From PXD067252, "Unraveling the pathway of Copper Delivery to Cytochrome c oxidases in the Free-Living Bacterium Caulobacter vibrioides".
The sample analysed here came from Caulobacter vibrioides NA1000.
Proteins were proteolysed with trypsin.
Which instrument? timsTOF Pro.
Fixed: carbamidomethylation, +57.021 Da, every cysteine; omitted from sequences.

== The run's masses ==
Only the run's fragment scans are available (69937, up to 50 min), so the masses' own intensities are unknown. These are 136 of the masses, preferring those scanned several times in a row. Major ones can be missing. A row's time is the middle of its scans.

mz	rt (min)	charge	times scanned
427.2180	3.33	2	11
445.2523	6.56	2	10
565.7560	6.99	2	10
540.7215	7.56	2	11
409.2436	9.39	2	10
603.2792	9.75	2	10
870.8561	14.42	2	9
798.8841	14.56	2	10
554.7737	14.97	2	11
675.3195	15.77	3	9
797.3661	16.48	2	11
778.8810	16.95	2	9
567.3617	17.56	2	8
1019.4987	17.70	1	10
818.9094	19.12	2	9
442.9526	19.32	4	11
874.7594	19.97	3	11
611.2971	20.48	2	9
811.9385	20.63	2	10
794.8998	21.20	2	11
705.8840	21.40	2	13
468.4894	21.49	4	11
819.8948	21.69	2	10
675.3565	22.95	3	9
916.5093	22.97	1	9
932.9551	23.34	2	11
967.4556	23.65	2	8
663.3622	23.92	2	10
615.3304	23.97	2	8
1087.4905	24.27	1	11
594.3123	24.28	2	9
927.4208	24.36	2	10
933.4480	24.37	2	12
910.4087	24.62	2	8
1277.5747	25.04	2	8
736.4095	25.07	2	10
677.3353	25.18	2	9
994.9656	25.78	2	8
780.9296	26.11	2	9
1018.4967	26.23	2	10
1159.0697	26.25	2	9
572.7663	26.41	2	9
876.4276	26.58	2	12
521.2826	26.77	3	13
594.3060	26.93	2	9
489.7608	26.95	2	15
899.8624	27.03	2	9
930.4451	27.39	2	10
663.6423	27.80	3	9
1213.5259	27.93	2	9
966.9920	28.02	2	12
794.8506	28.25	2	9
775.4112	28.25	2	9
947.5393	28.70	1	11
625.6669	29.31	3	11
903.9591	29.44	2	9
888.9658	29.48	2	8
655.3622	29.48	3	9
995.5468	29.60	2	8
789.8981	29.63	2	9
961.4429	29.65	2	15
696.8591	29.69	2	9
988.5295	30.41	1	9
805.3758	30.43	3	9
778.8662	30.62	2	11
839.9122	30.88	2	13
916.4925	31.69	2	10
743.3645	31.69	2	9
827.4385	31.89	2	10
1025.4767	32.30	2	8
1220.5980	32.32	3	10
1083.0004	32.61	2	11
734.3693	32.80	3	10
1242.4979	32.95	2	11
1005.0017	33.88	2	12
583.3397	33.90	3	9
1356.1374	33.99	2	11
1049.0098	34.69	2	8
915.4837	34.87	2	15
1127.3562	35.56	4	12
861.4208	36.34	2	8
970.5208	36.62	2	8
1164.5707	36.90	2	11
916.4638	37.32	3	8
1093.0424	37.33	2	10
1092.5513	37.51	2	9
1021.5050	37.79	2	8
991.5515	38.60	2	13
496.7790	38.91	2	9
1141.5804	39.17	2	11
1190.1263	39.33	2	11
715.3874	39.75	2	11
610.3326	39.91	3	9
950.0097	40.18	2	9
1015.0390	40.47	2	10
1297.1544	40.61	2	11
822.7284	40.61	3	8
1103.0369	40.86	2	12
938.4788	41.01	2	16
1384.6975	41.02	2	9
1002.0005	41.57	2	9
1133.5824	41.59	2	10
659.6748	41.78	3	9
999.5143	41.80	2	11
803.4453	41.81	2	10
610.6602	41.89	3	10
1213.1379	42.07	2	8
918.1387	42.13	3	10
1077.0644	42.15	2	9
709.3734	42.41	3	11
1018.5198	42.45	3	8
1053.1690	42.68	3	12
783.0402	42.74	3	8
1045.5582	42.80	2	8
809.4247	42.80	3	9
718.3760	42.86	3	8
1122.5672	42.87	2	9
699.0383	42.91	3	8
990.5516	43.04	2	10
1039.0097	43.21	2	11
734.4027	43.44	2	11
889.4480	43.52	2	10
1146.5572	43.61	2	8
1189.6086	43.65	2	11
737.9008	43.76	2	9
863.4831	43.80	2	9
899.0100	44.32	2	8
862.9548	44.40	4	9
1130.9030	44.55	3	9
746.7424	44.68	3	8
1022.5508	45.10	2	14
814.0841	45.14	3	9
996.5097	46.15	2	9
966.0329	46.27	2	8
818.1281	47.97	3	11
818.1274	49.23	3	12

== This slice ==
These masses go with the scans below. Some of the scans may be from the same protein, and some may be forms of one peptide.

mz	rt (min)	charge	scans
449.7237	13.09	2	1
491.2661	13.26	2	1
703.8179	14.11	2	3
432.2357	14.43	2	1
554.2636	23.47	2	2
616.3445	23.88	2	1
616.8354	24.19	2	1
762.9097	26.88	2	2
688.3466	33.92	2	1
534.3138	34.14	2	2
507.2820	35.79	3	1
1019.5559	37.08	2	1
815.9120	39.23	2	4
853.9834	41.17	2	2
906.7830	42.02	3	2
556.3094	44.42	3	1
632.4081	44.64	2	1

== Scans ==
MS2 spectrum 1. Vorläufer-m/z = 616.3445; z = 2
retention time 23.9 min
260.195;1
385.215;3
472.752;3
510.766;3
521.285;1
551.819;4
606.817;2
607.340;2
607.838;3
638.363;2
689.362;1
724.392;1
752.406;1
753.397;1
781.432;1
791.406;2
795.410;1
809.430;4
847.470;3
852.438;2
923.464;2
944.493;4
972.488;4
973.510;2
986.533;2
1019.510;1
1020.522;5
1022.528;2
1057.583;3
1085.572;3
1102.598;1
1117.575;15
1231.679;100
Fragment ions: 1231.679 [precursor]; 809.430 [b8]; 551.819 [y10^2]; 944.493 [a9]; 972.488 [b9]; 847.470 [y8]; 607.838 [precursor-NH3^2]; 1057.583 [a10]; 1085.572 [b10]; 385.215 [b3]; 607.340 [precursor-H2O^2]; 986.533 [y9-NH3]; 638.363 [b6]; 791.406 [b8-H2O]; 260.195 [y2]; 752.406 [b7]; 781.432 [a8]; 521.285 [b5-H2O]
Candidates, best first: {"EVRPGVNGYLK": "almost certain"}
From: TonB-dependent receptor (CCNA_03574, A0A0H3CDQ6)

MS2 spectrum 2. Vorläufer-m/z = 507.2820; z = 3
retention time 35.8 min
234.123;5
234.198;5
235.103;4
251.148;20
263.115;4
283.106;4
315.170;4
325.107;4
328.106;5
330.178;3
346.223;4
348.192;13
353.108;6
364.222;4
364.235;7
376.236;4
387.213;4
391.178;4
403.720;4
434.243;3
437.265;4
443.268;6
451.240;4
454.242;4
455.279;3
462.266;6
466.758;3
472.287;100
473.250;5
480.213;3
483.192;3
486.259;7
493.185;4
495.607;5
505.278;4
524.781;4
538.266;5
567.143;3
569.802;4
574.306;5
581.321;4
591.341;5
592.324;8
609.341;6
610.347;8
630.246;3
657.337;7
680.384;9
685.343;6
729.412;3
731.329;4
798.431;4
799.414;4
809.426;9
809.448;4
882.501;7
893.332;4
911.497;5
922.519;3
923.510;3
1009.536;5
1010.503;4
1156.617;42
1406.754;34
Fragment ions: 472.287 [y4]; 1156.617 [y10]; 1406.754 [y12]; 251.148 [b2]; 348.192 [internal-IFS]; 809.426 [y7]; 680.384 [y6]; 592.324 [y5-NH3]; 364.235 [b3]; 609.341 [y5]; 1009.536 [y9]; 591.341 [y5-H2O]; 911.497 [b8]; 505.278 [y9^2]; 569.802 [y10-H2O^2]; 346.223 [b3-H2O]; 524.781 [b9^2]; 922.519 [y8]
Candidates, best first: {"LHIFSIEAHPLSR": "almost certain"}
From: tRNA 5-methylaminomethyl-2-thiouridine biosynthesis bifunctional protein MnmC (mnmC, Q9AA58)

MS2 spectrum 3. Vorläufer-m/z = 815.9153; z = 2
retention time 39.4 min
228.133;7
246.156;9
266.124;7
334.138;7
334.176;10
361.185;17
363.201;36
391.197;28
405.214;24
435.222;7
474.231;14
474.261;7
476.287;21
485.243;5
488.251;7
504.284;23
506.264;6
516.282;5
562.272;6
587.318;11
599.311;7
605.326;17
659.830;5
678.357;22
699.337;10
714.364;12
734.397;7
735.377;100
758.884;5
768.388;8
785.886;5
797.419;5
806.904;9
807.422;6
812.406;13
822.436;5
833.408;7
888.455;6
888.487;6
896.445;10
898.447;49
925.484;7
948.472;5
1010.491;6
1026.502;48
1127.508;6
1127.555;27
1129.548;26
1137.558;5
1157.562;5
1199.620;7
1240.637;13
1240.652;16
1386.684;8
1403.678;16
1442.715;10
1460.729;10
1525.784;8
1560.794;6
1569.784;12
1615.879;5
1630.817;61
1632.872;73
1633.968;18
Fragment ions: 735.377 [y7]; 1630.817 [precursor]; 898.447 [y8]; 1026.502 [y9]; 363.201 [a4]; 391.197 [b4]; 1127.555 [y10]; 504.284 [b5]; 678.357 [y6]; 476.287 [a5]; 361.185 [y3]; 605.326 [b6]; 1403.678 [y12]; 1240.637 [y11]; 587.318 [b6-H2O]; 1460.729 [y13]; 1442.715 [y13-H2O]; 334.176 [internal-GYL]; 896.445 [b8]; 246.156 [y2]; 806.904 [precursor-H2O^2]; 1386.684 [y12-NH3]; 435.222 [internal-GYLT]; 228.133 [b3]; 474.261 [y4]; 506.264 [internal-YLTQ]; 1010.491 [b10]; 1157.562 [b11]
Candidates, best first: {"AVGYLTQYGGFIDAR": "almost certain"}
From: TonB-dependent receptor (CCNA_03574, A0A0H3CDQ6)

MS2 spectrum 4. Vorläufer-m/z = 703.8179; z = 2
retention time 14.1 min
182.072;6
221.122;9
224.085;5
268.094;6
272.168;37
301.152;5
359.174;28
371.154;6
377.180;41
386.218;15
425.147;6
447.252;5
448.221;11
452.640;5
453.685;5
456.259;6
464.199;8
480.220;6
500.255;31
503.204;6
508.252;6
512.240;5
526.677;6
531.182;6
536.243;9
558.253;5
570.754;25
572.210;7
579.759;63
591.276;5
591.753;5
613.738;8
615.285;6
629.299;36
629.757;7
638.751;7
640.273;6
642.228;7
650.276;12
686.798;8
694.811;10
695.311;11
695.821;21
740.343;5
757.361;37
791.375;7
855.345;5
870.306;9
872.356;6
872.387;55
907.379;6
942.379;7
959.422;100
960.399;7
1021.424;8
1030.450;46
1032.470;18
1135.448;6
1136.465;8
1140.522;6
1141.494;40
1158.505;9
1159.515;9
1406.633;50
Fragment ions: 959.422 [y8]; 579.759 [y10^2]; 872.387 [y7]; 1406.633 [precursor]; 1030.450 [y9]; 377.180 [b3]; 1141.494 [y10-NH3]; 757.361 [y6]; 272.168 [y2]; 629.299 [y5]; 500.255 [y4]; 359.174 [b3-H2O]; 570.754 [y10-H2O^2]; 386.218 [y3]; 650.276 [b6]; 448.221 [b4]; 695.311 [precursor-NH3^2]; 694.811 [precursor-H2O^2]; 1158.505 [y10]; 1159.515 [y10 iso1]; 1021.424 [b9]; 942.379 [y8-NH3]; 907.379 [b8]; 480.220 [y8^2]; 1140.522 [y10-H2O]; 1135.448 [b10]; 301.152 [internal-TQA]; 740.343 [y6-NH3]; 855.345 [y7-NH3]
Candidates, best first: {"FTQASDQENNPR": "almost certain"}
From: TonB-dependent receptor (CCNA_03574, A0A0H3CDQ6)

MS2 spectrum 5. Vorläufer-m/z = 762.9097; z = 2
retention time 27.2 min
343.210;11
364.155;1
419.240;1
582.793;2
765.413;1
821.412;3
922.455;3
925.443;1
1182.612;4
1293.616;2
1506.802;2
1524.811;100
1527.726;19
Fragment ions: 1524.811 [precursor]; 343.210 [y3]; 1182.612 [b11]; 582.793 [b11-H2O^2]; 925.443 [y9-NH3]; 765.413 [b8-NH3]
Candidates, best first: {"EVLQLAAGERDPAR": "about even"}
From: tRNA 5-methylaminomethyl-2-thiouridine biosynthesis bifunctional protein MnmC (mnmC, Q9AA58), if the peptide is right

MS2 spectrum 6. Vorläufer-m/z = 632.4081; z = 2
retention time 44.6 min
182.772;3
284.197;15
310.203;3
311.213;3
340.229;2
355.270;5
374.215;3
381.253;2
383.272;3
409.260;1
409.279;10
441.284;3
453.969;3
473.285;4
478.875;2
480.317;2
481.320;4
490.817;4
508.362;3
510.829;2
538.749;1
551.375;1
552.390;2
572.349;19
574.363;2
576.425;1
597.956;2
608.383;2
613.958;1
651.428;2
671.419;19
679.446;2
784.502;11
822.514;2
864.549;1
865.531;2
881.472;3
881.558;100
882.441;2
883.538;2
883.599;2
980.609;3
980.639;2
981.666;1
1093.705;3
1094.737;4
Fragment ions: 881.558 [y9]; 671.419 [y7]; 572.349 [y6]; 284.197 [b3]; 784.502 [y8]; 409.279 [internal-VLVP]; 355.270 [a4]; 473.285 [y5]; 490.817 [y10^2]; 441.284 [y9^2]; 1093.705 [y11]; 374.215 [y4]; 383.272 [b4]; 480.317 [b5]; 980.639 [y10]
Candidates, best first: {"AVLVPLVVVAAGR": "almost certain"}
From: AAA ATPase domain protein (CCNA_00580, A0A0H3C522)

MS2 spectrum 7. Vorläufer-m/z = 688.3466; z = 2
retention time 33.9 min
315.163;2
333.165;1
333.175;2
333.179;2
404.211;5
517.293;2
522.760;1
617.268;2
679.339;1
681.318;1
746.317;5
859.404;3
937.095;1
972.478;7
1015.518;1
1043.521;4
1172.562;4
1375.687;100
Fragment ions: 1375.687 [precursor]; 972.478 [b10]; 404.211 [y4]; 1043.521 [b11]; 1172.562 [b12]; 315.163 [y3-H2O]; 333.179 [y3]; 679.339 [precursor-H2O^2]; 1015.518 [y10-H2O]
Candidates, best first: {"DGAVDGTVRTAEGK": "about even"}
From: a variant or close relative of Outer membrane lipoprotein Blc (CCNA_03592, A0A0H3CCL7), if the peptide is right

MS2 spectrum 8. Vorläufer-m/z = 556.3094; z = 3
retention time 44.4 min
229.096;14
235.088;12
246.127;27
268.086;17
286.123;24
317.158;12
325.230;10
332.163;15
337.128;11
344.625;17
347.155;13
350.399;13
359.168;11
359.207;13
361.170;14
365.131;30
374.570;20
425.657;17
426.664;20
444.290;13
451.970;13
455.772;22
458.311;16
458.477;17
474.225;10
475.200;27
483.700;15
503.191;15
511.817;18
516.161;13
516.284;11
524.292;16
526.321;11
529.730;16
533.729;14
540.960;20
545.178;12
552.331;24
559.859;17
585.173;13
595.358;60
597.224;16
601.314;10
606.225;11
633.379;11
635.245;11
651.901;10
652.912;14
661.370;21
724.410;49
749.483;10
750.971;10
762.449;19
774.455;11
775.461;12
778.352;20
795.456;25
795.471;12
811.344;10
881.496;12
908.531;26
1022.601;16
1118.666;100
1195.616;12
Fragment ions: 1118.666 [y10]; 595.358 [y5]; 724.410 [y6]; 365.131 [b3]; 908.531 [y8]; 795.456 [y7]; 661.370 [internal-PLLAEH]; 458.311 [y4]; 337.128 [a3]; 651.901 [y12^2]
Candidates, best first: {"GFCLAPLLAEHLVAR": "almost certain"}
From: tRNA 5-methylaminomethyl-2-thiouridine biosynthesis bifunctional protein MnmC (mnmC, Q9AA58)

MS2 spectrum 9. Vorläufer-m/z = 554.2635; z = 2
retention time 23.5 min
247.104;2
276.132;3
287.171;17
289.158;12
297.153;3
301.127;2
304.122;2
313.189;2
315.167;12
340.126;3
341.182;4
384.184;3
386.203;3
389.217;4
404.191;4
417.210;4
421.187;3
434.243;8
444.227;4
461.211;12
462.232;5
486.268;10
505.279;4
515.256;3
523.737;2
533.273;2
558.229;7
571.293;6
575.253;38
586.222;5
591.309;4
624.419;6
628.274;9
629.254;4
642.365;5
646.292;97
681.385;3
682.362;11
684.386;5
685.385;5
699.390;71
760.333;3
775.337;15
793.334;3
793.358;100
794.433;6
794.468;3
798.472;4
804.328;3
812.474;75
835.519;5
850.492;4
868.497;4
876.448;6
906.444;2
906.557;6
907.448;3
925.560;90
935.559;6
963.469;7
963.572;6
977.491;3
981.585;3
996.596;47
Fragment ions: 793.358 [y7]; 646.292 [y6]; 575.253 [y5]; 287.171 [a4]; 775.337 [y7-H2O]; 289.158 [y2]; 315.167 [b4]; 461.211 [y4]; 628.274 [y6-H2O]; 434.243 [a5]; 558.229 [y5-NH3]; 963.469 [y9]; 462.232 [b5]; 389.217 [internal-GLFA]; 505.279 [a6]; 444.227 [b5-H2O]; 404.191 [y3]; 515.256 [b6-H2O]; 297.153 [b4-H2O]; 533.273 [b6]; 906.444 [y8]
Candidates, best first: {"SGGLFANGDNR": "almost certain"}
From: TonB-dependent receptor (CCNA_03574, A0A0H3CDQ6)

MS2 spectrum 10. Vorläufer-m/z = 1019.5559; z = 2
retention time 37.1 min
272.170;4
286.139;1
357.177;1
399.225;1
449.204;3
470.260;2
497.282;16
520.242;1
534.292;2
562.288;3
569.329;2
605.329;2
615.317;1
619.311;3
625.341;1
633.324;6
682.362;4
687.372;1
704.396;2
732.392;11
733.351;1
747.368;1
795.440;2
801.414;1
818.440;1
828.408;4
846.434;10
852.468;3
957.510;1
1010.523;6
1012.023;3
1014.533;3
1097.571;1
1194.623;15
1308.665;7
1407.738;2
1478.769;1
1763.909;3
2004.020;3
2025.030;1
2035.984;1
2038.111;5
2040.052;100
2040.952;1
Fragment ions: 2038.111 [precursor]; 1014.533 [y10]; 957.510 [y9]
Candidates, best first: {"NVAGLTIQNLGPGQSQVSVR": "about even"}
From: TonB-dependent receptor (CCNA_03574, A0A0H3CDQ6), if the peptide is right
Another precursor seems to contribute: YLGDLAVNPSGTGLGQPGAPR/2 at m/z 1020.53, with 272.170 [y2]; 449.204 [b4]; 497.282 [y5]; 562.288 [b5]; 625.341 [y6]; 633.324 [b6]; 682.362 [y7]; 732.392 [b7]; 846.434 [b8]; 852.468 [y9]; 1097.571 [y12]; 1194.623 [y13]; 1308.665 [y14]; 1407.738 [y15]; 1478.769 [y16]; 1763.909 [y19]

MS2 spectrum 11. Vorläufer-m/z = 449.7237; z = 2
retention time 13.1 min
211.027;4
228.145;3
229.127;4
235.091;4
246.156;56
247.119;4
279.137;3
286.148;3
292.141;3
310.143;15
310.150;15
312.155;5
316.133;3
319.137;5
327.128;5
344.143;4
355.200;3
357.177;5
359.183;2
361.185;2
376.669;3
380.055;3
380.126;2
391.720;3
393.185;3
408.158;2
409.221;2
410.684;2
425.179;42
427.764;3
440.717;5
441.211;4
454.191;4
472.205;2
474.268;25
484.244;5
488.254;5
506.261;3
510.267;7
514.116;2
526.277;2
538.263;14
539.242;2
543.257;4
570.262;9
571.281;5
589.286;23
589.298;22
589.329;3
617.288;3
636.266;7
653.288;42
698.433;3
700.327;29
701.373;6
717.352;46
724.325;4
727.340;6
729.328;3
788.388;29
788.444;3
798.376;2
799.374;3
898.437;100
Against scan 3, this peptide measures about 732.38 Da lighter. Recurring here: scan 3's y2, y3 and y4. Shifted by that mass: that scan's b11 to 425.179 (b4 here).
Fragment ions: 898.437 [precursor]; 246.156 [y2]; 717.352 [y7-H2O]; 425.179 [b4]; 653.288 [b6]; 474.268 [y4]; 538.263 [b5]; 510.267 [a5]; 440.717 [precursor-H2O^2]; 724.325 [b7]; 441.211 [precursor-NH3^2]; 229.127 [y2-NH3]; 228.145 [y2-H2O]; 359.183 [y7-H2O^2]; 361.185 [y3]
Candidates, best first: {"YGGFIDAR": "highly likely"}
From: TonB-dependent receptor (CCNA_03574, A0A0H3CDQ6)

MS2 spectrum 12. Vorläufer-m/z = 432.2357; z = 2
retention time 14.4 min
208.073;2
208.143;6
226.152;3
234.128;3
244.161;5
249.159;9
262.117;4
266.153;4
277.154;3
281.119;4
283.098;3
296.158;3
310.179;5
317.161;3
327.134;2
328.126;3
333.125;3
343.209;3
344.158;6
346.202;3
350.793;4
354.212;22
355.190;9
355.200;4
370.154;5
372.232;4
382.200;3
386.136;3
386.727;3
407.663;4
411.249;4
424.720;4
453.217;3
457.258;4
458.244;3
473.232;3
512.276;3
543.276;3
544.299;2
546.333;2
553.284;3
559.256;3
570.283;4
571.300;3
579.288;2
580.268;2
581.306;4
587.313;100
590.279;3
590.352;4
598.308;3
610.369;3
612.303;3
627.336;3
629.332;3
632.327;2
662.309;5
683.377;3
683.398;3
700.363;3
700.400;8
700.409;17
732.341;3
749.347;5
Fragment ions: 587.313 [y5]; 354.212 [y3-H2O]; 249.159 [a2]; 700.400 [y6]; 344.158 [internal-TNQ]; 355.200 [y3-NH3]; 570.283 [y5-NH3]; 683.377 [y6-NH3]; 277.154 [b2]
Candidates, best first: {"YITNQPK": "highly likely"}
From: TonB-dependent receptor (CCNA_03574, A0A0H3CDQ6)

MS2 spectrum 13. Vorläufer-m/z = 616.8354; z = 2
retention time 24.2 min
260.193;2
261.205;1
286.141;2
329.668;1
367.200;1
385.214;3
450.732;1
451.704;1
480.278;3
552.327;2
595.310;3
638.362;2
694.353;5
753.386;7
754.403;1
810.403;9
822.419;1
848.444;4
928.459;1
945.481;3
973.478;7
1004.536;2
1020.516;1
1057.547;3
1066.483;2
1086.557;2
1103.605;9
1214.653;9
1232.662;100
Compared with scan 1, the neutral mass is about 0.98 Da heavier. Recurring here: that scan's b3, b6 and y2. Shifted by that mass: that scan's b7 to 753.386, b8 to 810.403, b9 to 973.478, b10 to 1086.557, y8 to 848.444.
Fragment ions: 810.403 [b8]; 1103.605 [y10]; 753.386 [b7]; 973.478 [b9]; 848.444 [y8]; 480.278 [y4]; 595.310 [y5]; 385.214 [b3]; 260.193 [y2]; 638.362 [b6]; 1086.557 [b10]; 1004.536 [y9]; 367.200 [b3-H2O]
Candidates, best first: {"EVRPGVN[+0.9840]GYLK": "almost certain"}
From: TonB-dependent receptor (CCNA_03574, A0A0H3CDQ6)

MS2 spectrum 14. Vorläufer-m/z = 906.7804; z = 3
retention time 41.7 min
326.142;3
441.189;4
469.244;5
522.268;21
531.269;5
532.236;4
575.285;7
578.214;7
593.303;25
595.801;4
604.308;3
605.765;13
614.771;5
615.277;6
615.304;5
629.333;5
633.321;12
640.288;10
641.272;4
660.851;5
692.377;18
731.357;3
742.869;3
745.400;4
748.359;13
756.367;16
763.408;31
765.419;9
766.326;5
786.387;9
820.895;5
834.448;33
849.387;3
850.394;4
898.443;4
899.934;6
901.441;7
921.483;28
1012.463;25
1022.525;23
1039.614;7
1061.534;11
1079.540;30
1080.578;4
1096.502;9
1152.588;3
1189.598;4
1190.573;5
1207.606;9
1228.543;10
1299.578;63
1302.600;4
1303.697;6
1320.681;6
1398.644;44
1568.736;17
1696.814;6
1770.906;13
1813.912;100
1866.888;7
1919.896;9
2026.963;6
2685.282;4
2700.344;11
Fragment ions: 1299.578 [b12]; 1398.644 [b13]; 834.448 [y9]; 763.408 [y8]; 1079.540 [y12]; 921.483 [y10]; 593.303 [y6]; 1012.463 [b9]; 1022.525 [y11]; 522.268 [y5]; 692.377 [y7]; 1568.736 [b15]; 748.359 [b7]; 633.321 [b6]; 1061.534 [y12-H2O]; 1228.543 [b11]; 1207.606 [y14]; 1866.888 [b19-H2O]; 1696.814 [b17]; 1320.681 [y15]; 2026.963 [b21]; 660.851 [y15^2]; 531.269 [y12-H2O^2]; 615.304 [b6-H2O]; 1190.573 [y14-NH3]; 595.801 [y14-NH3^2]; 1189.598 [y14-H2O]; 849.387 [b8]; 604.308 [y14^2]
Candidates, best first: {"LPTTGYDTYTDAVLGAGTSAAVANGFGK": "almost certain"}
From: TonB-dependent receptor (CCNA_03574, A0A0H3CDQ6)

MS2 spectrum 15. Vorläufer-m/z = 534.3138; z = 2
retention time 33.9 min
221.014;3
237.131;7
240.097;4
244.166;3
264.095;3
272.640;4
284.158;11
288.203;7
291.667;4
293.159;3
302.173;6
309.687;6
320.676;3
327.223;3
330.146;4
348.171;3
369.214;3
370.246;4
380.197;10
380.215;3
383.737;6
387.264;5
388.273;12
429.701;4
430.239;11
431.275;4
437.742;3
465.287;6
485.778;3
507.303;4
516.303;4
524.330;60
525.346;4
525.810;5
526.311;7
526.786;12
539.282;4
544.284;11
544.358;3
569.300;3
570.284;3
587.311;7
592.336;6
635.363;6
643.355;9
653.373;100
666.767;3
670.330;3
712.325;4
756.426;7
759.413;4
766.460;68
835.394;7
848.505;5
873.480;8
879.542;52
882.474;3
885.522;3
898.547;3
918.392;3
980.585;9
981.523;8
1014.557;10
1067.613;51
Fragment ions: 653.373 [y5]; 766.460 [y6]; 524.330 [y4]; 879.542 [y7]; 284.158 [b3-H2O]; 980.585 [y8]; 288.203 [y2]; 526.311 [precursor-NH3^2 iso1]; 635.363 [y5-H2O]; 383.737 [y6^2]; 302.173 [b3]; 525.810 [precursor-NH3^2]; 387.264 [y3]; 507.303 [y4-NH3]; 370.246 [y3-NH3]; 431.275 [y7-H2O^2]
Candidates, best first: {"STLLEHVLR": "almost certain"}
From: AAA ATPase domain protein (CCNA_00580, A0A0H3C522)

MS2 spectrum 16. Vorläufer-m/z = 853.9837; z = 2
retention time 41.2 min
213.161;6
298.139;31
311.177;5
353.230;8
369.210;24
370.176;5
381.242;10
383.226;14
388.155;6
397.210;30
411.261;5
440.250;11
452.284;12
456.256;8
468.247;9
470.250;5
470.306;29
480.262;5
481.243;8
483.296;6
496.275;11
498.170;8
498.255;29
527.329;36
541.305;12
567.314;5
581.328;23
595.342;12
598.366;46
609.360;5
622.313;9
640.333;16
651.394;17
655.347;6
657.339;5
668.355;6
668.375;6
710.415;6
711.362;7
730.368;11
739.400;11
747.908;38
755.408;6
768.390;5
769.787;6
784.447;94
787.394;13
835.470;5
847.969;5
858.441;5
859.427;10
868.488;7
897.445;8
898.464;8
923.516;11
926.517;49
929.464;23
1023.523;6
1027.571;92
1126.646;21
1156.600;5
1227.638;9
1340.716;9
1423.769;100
Fragment ions: 1423.769 [y14]; 784.447 [y7]; 1027.571 [y10]; 926.517 [y9]; 598.366 [y6]; 747.908 [y15^2]; 527.329 [y5]; 298.139 [internal-PAE]; 397.210 [internal-PAEV]; 470.306 [y4]; 498.255 [internal-PAEVT]; 581.328 [b6]; 1126.646 [y11]; 452.284 [b5]; 739.400 [y15-NH3^2]; 923.516 [b10]; 381.242 [b4]; 213.161 [b2]; 655.347 [y13-NH3^2]
Candidates, best first: {"VIAPAEVTAAWAGPVVR": "almost certain"}
From: tRNA 5-methylaminomethyl-2-thiouridine biosynthesis bifunctional protein MnmC (mnmC, Q9AA58)

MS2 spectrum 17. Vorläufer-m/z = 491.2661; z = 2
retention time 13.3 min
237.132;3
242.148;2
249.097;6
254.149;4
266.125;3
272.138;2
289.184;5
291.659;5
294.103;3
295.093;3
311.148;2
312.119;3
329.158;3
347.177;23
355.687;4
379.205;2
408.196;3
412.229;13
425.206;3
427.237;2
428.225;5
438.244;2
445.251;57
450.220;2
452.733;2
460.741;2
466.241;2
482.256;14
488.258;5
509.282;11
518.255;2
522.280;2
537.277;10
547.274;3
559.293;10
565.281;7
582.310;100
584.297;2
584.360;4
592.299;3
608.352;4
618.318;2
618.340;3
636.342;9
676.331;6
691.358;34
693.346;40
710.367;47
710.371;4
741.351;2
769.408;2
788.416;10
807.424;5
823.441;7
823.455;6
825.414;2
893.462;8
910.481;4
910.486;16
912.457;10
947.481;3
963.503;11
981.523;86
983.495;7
Fragment ions: 582.310 [y5]; 981.523 [precursor]; 445.251 [y4]; 693.346 [y6-NH3]; 347.177 [y6-NH3^2]; 910.486 [y8]; 482.256 [precursor-H2O^2]; 412.229 [y7^2]; 509.282 [a5]; 537.277 [b5]; 636.342 [b6]; 893.462 [y8-NH3]; 565.281 [y5-NH3]; 676.331 [b7-NH3]; 823.455 [y7]; 807.424 [b8]; 291.659 [y5^2]; 428.225 [y4-NH3]; 254.149 [b3-H2O]; 608.352 [a6]; 355.687 [y6^2]; 710.371 [y6]; 329.158 [y3-NH3]; 408.196 [internal-HVGN]; 618.340 [b6-H2O]; 237.132 [internal-HV]; 266.125 [internal-QH]; 466.241 [internal-SLQH]; 242.148 [internal-LQ]; 272.138 [y2-NH3]
Candidates, best first: {"ASLQHVGNR": "almost certain"}
From: TonB-dependent receptor (CCNA_03574, A0A0H3CDQ6)

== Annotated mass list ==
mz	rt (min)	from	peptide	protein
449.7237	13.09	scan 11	YGGFIDAR	TonB-dependent receptor (A0A0H3CDQ6)
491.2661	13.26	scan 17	ASLQHVGNR	TonB-dependent receptor (A0A0H3CDQ6)
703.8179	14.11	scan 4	FTQASDQENNPR	TonB-dependent receptor (A0A0H3CDQ6)
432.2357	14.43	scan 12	YITNQPK	TonB-dependent receptor (A0A0H3CDQ6)
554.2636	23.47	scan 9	SGGLFANGDNR	TonB-dependent receptor (A0A0H3CDQ6)
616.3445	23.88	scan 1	EVRPGVNGYLK	TonB-dependent receptor (A0A0H3CDQ6)
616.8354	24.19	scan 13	EVRPGVN[+0.9840]GYLK	TonB-dependent receptor (A0A0H3CDQ6)
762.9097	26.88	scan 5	EVLQLAAGERDPAR (uncertain)	mnmC, if the peptide is right
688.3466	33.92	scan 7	DGAVDGTVRTAEGK (uncertain)	a variant or close relative of Outer membrane lipoprotein Blc (A0A0H3CCL7), if the peptide is right
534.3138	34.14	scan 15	STLLEHVLR	AAA ATPase domain protein (A0A0H3C522)
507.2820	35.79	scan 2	LHIFSIEAHPLSR	mnmC
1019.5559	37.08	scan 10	NVAGLTIQNLGPGQSQVSVR (uncertain)	TonB-dependent receptor (A0A0H3CDQ6), if the peptide is right
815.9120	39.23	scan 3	AVGYLTQYGGFIDAR	TonB-dependent receptor (A0A0H3CDQ6)
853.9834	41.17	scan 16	VIAPAEVTAAWAGPVVR	mnmC
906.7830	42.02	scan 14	LPTTGYDTYTDAVLGAGTSAAVANGFGK	TonB-dependent receptor (A0A0H3CDQ6)
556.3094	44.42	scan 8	GFCLAPLLAEHLVAR	mnmC
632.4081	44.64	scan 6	AVLVPLVVVAAGR	AAA ATPase domain protein (A0A0H3C522)

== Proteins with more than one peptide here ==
- Scans 1, 3, 4, 9, 11, 12, 13, 14 and 17: 8 peptides of TonB-dependent receptor (CCNA_03574, A0A0H3CDQ6). These scans cover residues 172-178, 218-232, 416-443, 490-500 and 682-713 of its 800 residues. Scan 10 may belong here too.
- Scans 2, 8 and 16: 3 peptides of tRNA 5-methylaminomethyl-2-thiouridine biosynthesis bifunctional protein MnmC (mnmC, Q9AA58). These scans cover residues 86-98, 377-393 and 547-561 of its 591 residues. Scan 5 may belong here too.
- Scans 6 and 15: 2 peptides of AAA ATPase domain protein (CCNA_00580, A0A0H3C522). These scans cover residues 231-239 and 361-373 of its 1027 residues.